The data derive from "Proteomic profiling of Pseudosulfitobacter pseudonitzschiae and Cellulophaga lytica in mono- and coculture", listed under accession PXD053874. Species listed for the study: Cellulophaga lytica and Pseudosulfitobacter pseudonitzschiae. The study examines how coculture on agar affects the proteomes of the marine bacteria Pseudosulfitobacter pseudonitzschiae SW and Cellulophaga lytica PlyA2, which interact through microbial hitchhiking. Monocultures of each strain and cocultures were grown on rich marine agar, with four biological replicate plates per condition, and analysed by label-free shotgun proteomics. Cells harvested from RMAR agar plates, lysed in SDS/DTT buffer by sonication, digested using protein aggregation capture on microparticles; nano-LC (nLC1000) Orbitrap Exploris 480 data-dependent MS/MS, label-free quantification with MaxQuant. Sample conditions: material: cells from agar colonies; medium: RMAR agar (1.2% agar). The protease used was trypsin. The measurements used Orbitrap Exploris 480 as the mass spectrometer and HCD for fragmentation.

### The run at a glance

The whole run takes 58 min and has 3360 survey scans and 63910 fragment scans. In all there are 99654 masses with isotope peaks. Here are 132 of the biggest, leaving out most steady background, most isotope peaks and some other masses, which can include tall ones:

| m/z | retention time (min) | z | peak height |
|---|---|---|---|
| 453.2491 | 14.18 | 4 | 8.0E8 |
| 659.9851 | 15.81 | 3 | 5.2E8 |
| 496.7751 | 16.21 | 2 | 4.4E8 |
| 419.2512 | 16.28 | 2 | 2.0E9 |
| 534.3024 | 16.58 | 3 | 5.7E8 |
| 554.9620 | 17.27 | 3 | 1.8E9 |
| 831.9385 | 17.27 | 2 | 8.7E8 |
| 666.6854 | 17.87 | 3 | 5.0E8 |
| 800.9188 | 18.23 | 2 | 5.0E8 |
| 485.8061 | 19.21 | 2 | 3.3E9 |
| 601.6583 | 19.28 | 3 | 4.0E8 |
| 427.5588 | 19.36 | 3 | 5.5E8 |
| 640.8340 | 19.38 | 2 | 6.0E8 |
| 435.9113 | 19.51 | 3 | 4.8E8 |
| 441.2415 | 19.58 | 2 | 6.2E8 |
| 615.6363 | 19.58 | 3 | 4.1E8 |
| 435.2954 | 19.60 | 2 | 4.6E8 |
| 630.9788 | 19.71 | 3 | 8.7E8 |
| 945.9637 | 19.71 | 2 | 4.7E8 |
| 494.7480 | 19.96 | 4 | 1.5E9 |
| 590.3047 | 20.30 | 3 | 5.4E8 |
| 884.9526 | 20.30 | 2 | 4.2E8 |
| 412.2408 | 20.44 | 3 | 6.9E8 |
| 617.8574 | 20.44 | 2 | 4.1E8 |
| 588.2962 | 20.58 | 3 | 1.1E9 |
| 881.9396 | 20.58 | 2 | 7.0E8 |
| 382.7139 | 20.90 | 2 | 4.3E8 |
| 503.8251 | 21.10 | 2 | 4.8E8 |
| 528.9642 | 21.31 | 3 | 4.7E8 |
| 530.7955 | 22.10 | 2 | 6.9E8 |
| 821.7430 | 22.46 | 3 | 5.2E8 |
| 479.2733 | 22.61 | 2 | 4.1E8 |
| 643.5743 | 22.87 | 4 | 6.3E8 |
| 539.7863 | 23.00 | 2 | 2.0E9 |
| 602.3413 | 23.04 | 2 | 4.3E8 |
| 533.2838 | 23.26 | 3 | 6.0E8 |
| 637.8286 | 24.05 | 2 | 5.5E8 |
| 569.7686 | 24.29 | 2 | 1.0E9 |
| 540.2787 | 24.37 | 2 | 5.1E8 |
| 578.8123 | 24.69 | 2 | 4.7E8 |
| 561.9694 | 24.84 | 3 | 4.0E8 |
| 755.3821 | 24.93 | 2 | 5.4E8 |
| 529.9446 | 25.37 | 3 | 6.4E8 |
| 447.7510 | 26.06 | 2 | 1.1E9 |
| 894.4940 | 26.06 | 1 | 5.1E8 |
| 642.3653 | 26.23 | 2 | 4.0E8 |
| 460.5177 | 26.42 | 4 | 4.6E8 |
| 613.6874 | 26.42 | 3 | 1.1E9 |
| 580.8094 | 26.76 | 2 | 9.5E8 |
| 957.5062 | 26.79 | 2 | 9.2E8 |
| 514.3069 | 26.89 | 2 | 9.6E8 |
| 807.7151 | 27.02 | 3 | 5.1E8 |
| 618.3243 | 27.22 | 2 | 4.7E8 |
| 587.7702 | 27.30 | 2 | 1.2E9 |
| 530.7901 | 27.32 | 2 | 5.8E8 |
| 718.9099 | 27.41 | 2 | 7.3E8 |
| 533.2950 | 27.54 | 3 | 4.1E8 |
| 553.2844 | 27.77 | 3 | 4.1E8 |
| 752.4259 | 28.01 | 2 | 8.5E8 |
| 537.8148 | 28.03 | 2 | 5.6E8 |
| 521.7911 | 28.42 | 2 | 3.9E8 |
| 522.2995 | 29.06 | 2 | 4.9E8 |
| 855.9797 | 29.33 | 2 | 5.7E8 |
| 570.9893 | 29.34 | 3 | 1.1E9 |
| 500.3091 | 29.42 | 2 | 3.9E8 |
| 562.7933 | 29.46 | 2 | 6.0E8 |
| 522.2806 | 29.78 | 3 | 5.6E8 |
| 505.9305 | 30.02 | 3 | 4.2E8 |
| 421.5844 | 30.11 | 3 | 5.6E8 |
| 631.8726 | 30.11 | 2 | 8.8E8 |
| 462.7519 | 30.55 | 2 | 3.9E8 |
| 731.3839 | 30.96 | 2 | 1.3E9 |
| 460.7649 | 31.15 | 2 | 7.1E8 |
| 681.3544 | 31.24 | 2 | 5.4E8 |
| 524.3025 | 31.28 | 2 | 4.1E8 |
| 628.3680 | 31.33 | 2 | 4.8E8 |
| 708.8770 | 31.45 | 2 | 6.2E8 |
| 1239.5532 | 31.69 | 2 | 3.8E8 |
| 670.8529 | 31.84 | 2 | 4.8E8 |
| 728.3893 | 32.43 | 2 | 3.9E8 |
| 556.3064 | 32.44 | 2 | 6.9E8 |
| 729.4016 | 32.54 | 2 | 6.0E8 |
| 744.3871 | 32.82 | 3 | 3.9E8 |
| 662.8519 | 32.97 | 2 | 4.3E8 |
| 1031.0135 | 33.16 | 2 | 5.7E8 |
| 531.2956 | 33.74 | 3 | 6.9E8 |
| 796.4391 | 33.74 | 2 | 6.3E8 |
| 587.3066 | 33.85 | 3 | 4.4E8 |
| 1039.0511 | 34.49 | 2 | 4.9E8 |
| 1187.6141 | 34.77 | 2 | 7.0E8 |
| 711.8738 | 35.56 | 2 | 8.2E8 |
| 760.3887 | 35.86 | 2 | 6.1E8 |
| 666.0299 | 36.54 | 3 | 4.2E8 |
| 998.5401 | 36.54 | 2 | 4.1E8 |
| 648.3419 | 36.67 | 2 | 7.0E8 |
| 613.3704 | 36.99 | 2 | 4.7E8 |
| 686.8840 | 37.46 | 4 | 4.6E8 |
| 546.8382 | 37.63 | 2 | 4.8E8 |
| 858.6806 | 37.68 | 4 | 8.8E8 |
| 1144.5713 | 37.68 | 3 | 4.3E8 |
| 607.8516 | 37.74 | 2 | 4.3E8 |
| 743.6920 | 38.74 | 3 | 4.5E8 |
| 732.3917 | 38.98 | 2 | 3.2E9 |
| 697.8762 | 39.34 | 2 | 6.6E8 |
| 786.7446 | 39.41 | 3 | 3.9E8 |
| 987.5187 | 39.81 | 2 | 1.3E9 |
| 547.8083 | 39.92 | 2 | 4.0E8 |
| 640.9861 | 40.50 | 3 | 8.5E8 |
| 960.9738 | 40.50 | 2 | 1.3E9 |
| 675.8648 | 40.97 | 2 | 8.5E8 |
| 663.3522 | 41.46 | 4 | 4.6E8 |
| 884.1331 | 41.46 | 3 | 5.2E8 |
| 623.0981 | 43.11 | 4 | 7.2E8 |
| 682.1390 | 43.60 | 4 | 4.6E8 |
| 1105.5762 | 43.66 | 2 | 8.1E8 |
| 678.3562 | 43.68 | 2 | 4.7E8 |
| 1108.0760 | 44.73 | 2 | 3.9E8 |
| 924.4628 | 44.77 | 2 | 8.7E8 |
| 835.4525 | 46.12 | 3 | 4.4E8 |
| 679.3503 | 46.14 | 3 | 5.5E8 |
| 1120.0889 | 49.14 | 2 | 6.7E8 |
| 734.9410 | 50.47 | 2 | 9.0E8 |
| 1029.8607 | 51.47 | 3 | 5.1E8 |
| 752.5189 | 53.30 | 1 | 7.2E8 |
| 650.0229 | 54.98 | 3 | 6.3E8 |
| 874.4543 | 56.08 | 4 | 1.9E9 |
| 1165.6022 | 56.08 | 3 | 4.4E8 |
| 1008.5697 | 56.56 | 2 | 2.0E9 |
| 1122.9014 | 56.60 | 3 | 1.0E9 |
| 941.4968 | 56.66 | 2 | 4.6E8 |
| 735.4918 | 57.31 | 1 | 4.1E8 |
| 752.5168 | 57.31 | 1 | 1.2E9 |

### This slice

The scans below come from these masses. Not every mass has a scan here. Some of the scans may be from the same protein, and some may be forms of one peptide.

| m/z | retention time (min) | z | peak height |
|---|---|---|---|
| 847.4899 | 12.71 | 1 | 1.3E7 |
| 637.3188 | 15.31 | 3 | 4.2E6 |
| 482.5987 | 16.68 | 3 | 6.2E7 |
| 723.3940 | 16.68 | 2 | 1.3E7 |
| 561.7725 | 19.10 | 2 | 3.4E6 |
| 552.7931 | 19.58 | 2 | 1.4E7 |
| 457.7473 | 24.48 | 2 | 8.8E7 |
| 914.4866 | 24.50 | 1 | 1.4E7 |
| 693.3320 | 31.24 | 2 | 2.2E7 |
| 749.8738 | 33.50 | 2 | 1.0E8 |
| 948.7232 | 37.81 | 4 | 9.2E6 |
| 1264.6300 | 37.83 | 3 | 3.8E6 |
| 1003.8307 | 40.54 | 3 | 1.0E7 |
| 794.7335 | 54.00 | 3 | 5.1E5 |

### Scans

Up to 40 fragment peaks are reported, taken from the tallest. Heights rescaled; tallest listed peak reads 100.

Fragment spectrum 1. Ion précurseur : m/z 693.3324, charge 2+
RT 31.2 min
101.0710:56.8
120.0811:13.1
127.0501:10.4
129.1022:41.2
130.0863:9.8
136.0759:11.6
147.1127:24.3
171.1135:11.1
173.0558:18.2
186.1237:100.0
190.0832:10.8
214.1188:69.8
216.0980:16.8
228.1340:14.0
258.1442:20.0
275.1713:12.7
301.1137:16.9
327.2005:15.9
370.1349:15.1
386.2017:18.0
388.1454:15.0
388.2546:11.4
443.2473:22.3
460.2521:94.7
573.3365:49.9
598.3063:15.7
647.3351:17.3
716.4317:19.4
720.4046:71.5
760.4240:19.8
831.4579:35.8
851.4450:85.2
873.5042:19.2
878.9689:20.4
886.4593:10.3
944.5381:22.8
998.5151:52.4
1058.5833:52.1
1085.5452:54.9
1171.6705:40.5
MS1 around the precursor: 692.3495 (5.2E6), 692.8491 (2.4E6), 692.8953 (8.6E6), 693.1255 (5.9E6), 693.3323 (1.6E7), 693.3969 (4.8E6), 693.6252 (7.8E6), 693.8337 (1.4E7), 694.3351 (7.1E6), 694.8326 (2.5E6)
Assignments:
y1: 147.1127
y2: 275.1713
y4: 460.2521
y5: 573.3365
y6: 720.4046
y7: 851.4450
y8: 998.5151
y9: 1085.5452
b2: 173.0558
b3: 301.1137
b4: 388.1454
y1-18: 129.1022
y1-17: 130.0863
y2-17: 258.1442
y3-17: 386.2017
y10-18(2+): 598.3063
b4-18: 370.1349
int IG: 171.1135
int QS: 216.0980
imm. Q: 101.0710
imm. F: 120.0811
Best candidate: GDQSFMFIGQQK (0.99)
Protein: Acetyl-coenzyme A carboxylase carboxyl transferase subunit alpha (accA, F0RH11)

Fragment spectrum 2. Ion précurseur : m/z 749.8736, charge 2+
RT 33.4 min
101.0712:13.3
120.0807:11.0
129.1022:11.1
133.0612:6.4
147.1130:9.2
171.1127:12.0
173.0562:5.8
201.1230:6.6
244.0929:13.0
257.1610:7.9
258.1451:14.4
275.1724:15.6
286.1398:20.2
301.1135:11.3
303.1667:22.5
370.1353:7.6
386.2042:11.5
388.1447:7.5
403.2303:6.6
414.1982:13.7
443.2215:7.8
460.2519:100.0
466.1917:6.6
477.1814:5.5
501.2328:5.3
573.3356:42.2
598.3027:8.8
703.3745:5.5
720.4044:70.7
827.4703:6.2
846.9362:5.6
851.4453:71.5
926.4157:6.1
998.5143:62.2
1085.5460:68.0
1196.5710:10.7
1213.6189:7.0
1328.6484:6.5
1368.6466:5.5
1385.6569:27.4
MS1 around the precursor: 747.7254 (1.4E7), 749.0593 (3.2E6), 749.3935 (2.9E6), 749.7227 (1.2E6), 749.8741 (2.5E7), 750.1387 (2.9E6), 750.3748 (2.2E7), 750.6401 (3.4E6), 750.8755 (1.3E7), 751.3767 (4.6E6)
Relative to scan 1, the neutral mass is about 113.08 Da heavier. Recurring here: that scan's y1, y2, y4, y5, y6, y7, y8 and y9. Shifted by that mass: that scan's b2 to 286.1398 (b3 here), b3 to 414.1982 (b4 here), b4 to 501.2328 (b5 here).
Assignments:
y1: 147.1130
y2: 275.1724
y3: 403.2303
y4: 460.2519
y5: 573.3356
y6: 720.4044
y7: 851.4453
y8: 998.5143
y9: 1085.5460
y12: 1385.6569
b2: 171.1127
b3: 286.1398
b4: 414.1982
b5: 501.2328
b8: 926.4157
y1-18: 129.1022
y2-18: 257.1610
y3-17: 386.2042
y4-17: 443.2215
y6-17: 703.3745
y10-17: 1196.5710
y10-18(2+): 598.3027
a3: 258.1451
int GD: 173.0562
int DQ: 244.0929
int GDQ: 301.1135
int GDQS: 388.1447
imm. Q: 101.0712
imm. F: 120.0807
Best candidate: IGDQSFMFIGQQK (0.99)
Protein: Acetyl-coenzyme A carboxylase carboxyl transferase subunit alpha (accA, F0RH11)

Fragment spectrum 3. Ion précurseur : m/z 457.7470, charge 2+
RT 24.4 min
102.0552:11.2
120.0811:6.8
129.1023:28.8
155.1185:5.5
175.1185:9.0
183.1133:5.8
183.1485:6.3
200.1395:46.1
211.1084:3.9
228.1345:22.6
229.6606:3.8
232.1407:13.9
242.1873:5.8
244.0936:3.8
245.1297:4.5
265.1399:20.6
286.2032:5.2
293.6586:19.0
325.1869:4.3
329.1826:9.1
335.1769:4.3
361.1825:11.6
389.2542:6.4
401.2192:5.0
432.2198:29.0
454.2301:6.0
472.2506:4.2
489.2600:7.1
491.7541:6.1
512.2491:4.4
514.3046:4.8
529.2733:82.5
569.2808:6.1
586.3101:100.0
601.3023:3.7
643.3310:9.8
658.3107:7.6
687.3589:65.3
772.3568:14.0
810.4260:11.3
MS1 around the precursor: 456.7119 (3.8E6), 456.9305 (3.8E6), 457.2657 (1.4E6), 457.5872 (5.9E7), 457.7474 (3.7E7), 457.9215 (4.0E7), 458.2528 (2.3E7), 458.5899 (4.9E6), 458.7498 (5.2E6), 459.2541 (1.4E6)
Assignments:
y1: 175.1185
y3: 489.2600
y4: 586.3101
y4(2+): 293.6586
y5: 687.3589
b2: 228.1345
b3: 329.1826
y4-17: 569.2808
y5-18(2+): 335.1769
b2-17: 211.1084
a2: 200.1395
Best candidate: NLTPWQR (0.98)
Protein: Acetyl-coenzyme A carboxylase carboxyl transferase subunit alpha (accA, F0RH11)
Likely also present: IKFPINEPAEGR (3+, m/z 457.59): y2 232.1407, b2 242.1873, y3 361.1825, b3 389.2542, y4 432.2198, y5 529.2733, y7 772.3568

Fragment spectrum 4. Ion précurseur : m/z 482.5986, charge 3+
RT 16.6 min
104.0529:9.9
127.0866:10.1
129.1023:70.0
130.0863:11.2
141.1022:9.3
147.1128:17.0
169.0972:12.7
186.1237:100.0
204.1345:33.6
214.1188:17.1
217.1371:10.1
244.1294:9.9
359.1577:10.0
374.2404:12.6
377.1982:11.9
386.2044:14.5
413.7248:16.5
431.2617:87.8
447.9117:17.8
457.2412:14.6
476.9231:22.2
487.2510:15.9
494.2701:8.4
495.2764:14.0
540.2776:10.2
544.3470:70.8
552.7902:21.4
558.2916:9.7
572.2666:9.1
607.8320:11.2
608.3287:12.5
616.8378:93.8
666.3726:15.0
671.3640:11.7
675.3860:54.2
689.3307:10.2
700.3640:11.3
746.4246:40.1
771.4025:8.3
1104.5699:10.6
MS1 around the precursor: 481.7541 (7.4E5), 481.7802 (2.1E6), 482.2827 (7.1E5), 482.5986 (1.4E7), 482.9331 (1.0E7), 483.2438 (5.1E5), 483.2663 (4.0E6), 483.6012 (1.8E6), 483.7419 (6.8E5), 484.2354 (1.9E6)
Assignments:
y1: 147.1128
y2: 204.1345
y4: 374.2404
y5: 431.2617
y6: 544.3470
y7: 675.3860
y8: 746.4246
y10(2+): 495.2764
y11: 1104.5699
y11(2+): 552.7902
y12(2+): 616.8378
y13(2+): 666.3726
b2: 214.1188
b4: 457.2412
b5: 572.2666
b6: 700.3640
b7: 771.4025
b7(2+): 386.2044
y1-18: 129.1023
y1-17: 130.0863
y12-18(2+): 607.8320
y12-17(2+): 608.3287
b7-18(2+): 377.1982
a2: 186.1237
prec-17(3+): 476.9231
int KD: 244.1294
int KDD: 359.1577
int KDDK: 487.2510
imm. M: 104.0529
Best candidate: NVKDDKAMIGGLGK (0.99)
Protein: Acetyl-coenzyme A carboxylase carboxyl transferase subunit alpha (accA, F0RH11)

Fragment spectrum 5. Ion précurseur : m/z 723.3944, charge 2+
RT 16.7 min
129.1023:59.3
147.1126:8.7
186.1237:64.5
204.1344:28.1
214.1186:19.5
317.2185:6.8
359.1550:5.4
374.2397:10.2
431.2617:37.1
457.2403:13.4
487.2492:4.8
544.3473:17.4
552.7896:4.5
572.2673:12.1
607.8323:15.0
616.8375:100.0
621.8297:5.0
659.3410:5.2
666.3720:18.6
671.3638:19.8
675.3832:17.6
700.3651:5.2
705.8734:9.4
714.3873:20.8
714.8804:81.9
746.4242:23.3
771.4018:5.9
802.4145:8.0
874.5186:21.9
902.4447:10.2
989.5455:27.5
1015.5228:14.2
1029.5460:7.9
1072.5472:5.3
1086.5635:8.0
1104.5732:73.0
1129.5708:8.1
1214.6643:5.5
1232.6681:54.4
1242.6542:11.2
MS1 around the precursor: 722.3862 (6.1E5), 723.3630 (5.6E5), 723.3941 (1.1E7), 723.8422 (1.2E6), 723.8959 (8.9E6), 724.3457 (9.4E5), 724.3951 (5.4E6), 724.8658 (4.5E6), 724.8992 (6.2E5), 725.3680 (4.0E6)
The same neutral mass as scan 4, at another charge and at about the same time. Shared peaks include scan 4's y5, y6, y7, y8, y11, y11(2+), y12(2+) and y13(2+).
Assignments:
y1: 147.1126
y2: 204.1344
y3: 317.2185
y4: 374.2397
y5: 431.2617
y6: 544.3473
y7: 675.3832
y8: 746.4242
y9: 874.5186
y10: 989.5455
y11: 1104.5732
y11(2+): 552.7896
y12: 1232.6681
y12(2+): 616.8375
y13(2+): 666.3720
b2: 214.1186
b4: 457.2403
b5: 572.2673
b6: 700.3651
b7: 771.4018
b8: 902.4447
b9: 1015.5228
b10: 1072.5472
b11: 1129.5708
b12: 1242.6542
b12(2+): 621.8297
y1-18: 129.1023
y11-18: 1086.5635
y12-18: 1214.6643
y12-18(2+): 607.8323
a2: 186.1237
prec-18(2+): 714.3873
prec-17(2+): 714.8804
int KDD: 359.1550
int KDDK: 487.2492
Best candidate: NVKDDKAMIGGLGK (0.99)
Protein: Acetyl-coenzyme A carboxylase carboxyl transferase subunit alpha (accA, F0RH11)

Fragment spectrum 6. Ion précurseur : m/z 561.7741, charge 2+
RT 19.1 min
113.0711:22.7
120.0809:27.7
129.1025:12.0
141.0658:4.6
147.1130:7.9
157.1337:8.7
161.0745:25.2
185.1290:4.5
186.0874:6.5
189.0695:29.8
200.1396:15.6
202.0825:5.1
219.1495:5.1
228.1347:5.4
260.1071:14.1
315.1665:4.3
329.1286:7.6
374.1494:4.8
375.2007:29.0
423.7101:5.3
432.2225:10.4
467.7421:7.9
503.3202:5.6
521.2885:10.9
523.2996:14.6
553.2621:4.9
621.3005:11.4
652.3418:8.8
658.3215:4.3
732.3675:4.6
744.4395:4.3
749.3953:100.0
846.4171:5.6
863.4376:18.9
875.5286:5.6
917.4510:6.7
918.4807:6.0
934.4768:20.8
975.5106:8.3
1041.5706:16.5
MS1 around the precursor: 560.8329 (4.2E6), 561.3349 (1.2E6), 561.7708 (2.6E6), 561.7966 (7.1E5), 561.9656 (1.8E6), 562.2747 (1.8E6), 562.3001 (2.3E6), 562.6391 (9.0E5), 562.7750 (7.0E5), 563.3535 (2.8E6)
Assignments:
y1: 147.1130
y4: 523.2996
y5: 652.3418
y6: 749.3953
y6(2+): 375.2007
y7: 863.4376
y7(2+): 432.2225
y8: 934.4768
y8(2+): 467.7421
b2: 189.0695
b3: 260.1071
b4: 374.1494
y1-18: 129.1025
y6-17: 732.3675
y7-17: 846.4171
y7-17(2+): 423.7101
y8-17: 917.4510
a2: 161.0745
prec-17(2+): 553.2621
int AN: 186.0874
Best candidate: GMANPEGYRK (0.99)
Protein: Acetyl-coenzyme A carboxylase carboxyl transferase subunit alpha (accA, F0RH11)

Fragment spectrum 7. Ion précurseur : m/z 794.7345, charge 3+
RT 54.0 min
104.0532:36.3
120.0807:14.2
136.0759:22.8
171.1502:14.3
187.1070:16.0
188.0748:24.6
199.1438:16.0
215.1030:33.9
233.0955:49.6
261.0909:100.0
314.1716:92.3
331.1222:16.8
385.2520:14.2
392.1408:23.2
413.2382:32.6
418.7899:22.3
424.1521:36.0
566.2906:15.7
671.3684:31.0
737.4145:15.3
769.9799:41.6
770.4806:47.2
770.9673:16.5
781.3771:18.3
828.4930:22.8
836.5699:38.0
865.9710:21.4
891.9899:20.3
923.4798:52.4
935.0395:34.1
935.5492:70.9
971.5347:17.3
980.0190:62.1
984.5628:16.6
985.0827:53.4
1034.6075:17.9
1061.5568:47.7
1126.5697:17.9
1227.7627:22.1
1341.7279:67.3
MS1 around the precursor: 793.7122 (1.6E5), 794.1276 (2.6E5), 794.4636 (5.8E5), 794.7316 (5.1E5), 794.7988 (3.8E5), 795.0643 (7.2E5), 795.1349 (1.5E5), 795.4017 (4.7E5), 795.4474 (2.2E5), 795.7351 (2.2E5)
Assignments:
y9(2+): 566.2906
y11: 1341.7279
y11(2+): 671.3684
y14(2+): 865.9710
y15(2+): 923.4798
y16(2+): 980.0190
y17(2+): 1061.5568
b2: 261.0909
b3: 424.1521
a2: 233.0955
imm. M: 104.0532
imm. F: 120.0807
imm. Y: 136.0759
Best candidate: MEYLDFELPIKELEEQLDK (0.90)
Protein: Acetyl-coenzyme A carboxylase carboxyl transferase subunit alpha (accA, F0RH11)

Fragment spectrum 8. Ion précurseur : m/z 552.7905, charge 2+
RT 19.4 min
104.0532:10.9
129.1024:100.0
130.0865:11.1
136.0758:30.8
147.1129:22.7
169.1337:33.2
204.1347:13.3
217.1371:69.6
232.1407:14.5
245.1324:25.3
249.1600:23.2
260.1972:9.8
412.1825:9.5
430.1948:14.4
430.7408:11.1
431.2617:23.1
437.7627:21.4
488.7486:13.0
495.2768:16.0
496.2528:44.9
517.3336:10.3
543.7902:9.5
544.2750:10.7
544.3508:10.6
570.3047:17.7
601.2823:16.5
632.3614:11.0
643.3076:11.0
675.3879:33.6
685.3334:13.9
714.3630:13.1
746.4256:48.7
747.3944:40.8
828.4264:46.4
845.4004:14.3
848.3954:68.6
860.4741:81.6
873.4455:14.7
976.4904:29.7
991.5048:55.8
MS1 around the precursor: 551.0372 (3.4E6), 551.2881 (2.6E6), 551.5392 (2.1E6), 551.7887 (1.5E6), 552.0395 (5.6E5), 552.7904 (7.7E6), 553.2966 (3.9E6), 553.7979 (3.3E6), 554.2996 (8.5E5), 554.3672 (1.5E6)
Compared with scan 4, the neutral mass is about 341.21 Da lighter. Shared peaks include scan 4's y1, y2, y5, y6, y7, y8 and y10(2+). Moved by the same mass: scan 4's b7 to 430.1948 (b4 here).
Assignments:
y1: 147.1129
y2: 204.1347
y5: 431.2617
y6: 544.3508
y7: 675.3879
y8: 746.4256
y9(2+): 437.7627
y10(2+): 495.2768
b4: 430.1948
y1-18: 129.1024
y1-17: 130.0865
b4-18: 412.1825
prec-18(2+): 543.7902
prec-17(2+): 544.2750
imm. M: 104.0532
Best candidate: DDKAMIGGLGK (0.99)
Protein: Acetyl-coenzyme A carboxylase carboxyl transferase subunit alpha (accA, F0RH11)

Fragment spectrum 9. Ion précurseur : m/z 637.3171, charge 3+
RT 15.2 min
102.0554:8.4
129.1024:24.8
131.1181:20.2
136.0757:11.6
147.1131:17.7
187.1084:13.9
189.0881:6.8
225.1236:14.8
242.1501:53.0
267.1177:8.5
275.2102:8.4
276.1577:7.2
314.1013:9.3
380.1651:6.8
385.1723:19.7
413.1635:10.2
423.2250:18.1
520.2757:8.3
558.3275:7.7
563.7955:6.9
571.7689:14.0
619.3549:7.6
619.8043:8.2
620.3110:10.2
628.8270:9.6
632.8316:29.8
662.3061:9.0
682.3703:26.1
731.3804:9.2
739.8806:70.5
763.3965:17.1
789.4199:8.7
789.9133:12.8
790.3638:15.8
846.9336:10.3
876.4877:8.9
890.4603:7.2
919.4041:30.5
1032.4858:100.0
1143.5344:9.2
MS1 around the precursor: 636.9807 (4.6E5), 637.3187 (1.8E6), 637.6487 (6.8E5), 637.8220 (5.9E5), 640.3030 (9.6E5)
Assignments:
y1: 147.1131
y2: 275.2102
y10(2+): 632.8316
y11(2+): 682.3703
y12(2+): 739.8806
y13(2+): 789.4199
y14(2+): 846.9336
y15(2+): 890.4603
y1-18: 129.1024
y12-17(2+): 731.3804
b3-18: 314.1013
b4-18: 413.1635
a1: 102.0554
a2: 189.0881
Best candidate: ESDVDVSETC[+71.0371]KQIEKK as its M+1 isotope (0.90)
Protein: Acetyl-coenzyme A carboxylase carboxyl transferase subunit alpha (accA, F0RH11)

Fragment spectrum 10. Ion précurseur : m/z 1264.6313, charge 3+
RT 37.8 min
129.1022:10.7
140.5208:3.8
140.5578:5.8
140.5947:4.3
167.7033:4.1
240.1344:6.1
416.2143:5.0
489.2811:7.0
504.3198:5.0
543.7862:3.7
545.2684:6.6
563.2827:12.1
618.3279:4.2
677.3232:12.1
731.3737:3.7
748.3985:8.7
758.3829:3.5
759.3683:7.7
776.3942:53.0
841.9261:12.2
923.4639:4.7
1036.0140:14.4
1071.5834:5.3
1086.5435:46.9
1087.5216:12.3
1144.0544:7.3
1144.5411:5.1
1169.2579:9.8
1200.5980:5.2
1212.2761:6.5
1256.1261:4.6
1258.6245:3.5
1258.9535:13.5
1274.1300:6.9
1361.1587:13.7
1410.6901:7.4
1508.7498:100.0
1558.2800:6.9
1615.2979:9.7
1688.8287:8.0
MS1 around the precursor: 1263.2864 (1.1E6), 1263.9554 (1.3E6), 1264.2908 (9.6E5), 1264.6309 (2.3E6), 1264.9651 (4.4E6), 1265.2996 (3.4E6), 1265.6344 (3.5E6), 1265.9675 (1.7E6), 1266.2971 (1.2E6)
Assignments:
y10(2+): 543.7862
y16(2+): 841.9261
y17(2+): 923.4639
y20(2+): 1036.0140
y22(2+): 1144.0544
y23(2+): 1200.5980
y24(2+): 1274.1300
y25(2+): 1361.1587
y26(2+): 1410.6901
y28(2+): 1508.7498
y29(2+): 1558.2800
y30(2+): 1615.2979
y31(2+): 1688.8287
b4: 416.2143
b5: 563.2827
b6: 677.3232
b7: 776.3942
b10: 1071.5834
b5-18: 545.2684
b7-18: 758.3829
b7-17: 759.3683
a7: 748.3985
prec-18(3+): 1258.6245
prec-17(3+): 1258.9535
int KFNV: 489.2811
Best candidate: SAEKFNVPVVC[+71.0371]FIDTPGAYPGIEAEERGQGEAIAR (0.90)
Protein: Acetyl-coenzyme A carboxylase carboxyl transferase subunit alpha (accA, F0RH11)

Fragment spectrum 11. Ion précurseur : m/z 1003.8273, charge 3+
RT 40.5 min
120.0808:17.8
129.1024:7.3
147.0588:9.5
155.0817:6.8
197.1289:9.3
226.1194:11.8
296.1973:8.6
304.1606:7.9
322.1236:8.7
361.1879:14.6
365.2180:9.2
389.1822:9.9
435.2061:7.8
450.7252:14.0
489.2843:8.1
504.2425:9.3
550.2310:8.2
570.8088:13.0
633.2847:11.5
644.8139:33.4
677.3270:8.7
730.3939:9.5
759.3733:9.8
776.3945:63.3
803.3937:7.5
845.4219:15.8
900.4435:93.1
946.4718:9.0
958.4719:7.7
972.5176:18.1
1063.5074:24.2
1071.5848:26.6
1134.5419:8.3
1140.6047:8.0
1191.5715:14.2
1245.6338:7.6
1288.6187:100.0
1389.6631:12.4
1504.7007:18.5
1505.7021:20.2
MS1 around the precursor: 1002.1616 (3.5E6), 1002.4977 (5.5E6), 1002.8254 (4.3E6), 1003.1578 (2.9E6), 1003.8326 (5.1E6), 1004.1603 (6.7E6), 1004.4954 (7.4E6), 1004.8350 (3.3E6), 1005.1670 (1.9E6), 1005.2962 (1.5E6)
Relative to scan 10, the neutral mass is about 782.41 Da lighter. Recurring here: that scan's b6, b7 and b10. Moved by the same mass, divided by the ion's charge: that scan's y16(2+) to 450.7252 (y8(2+) here), y20(2+) to 644.8139 (y12(2+) here).
Assignments:
y2: 304.1606
y4: 504.2425
y5: 633.2847
y7: 803.3937
y8: 900.4435
y8(2+): 450.7252
y9: 1063.5074
y10: 1134.5419
y11: 1191.5715
y12: 1288.6187
y12(2+): 644.8139
y13: 1389.6631
y14: 1504.7007
b6: 677.3270
b7: 776.3945
b9: 972.5176
b10: 1071.5848
b11: 1245.6338
b7-17: 759.3733
int PG: 155.0817
int VP: 197.1289
int PGA: 226.1194
int VPV: 296.1973
int C[+71.0371]F: 322.1236
int FNV: 361.1879
int PGAY: 389.1822
int C[+71.0371]FI: 435.2061
int KFNV: 489.2843
int C[+71.0371]FID: 550.2310
int PVVC[+71.0371]FI: 730.3939
imm. F: 120.0808
y14+i: 1505.7021
Best candidate: SAEKFNVPVVC[+71.0371]FIDTPGAYPGIEAEER (0.90)
Protein: Acetyl-coenzyme A carboxylase carboxyl transferase subunit alpha (accA, F0RH11)

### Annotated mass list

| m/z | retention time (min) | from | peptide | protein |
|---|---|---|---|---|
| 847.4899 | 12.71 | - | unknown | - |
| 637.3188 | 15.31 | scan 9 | ESDVDVSETC[+71.0371]KQIEKK as its M+1 isotope | accA |
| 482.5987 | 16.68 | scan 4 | NVKDDKAMIGGLGK | accA |
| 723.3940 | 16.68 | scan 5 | NVKDDKAMIGGLGK | accA |
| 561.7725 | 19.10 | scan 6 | GMANPEGYRK | accA |
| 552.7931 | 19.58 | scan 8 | DDKAMIGGLGK | accA |
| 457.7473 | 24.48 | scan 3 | NLTPWQR | accA |
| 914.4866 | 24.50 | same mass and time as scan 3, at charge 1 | NLTPWQR | accA |
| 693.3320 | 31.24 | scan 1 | GDQSFMFIGQQK | accA |
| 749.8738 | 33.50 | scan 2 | IGDQSFMFIGQQK | accA |
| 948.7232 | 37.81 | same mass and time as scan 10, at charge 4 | SAEKFNVPVVC[+71.0371]FIDTPGAYPGIEAEERGQGEAIAR | accA |
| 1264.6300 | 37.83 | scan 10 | SAEKFNVPVVC[+71.0371]FIDTPGAYPGIEAEERGQGEAIAR | accA |
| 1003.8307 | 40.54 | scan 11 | SAEKFNVPVVC[+71.0371]FIDTPGAYPGIEAEER | accA |
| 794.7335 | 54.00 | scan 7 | MEYLDFELPIKELEEQLDK | accA |

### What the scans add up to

- Scans 1, 2, 3, 4, 5, 6, 7, 8, 9, 10 and 11: 10 peptides of Acetyl-coenzyme A carboxylase carboxyl transferase subunit alpha (accA, F0RH11). These scans cover residues 1-19, 26-41, 52-58, 90-116, 129-138 and 145-179 of its 317 residues.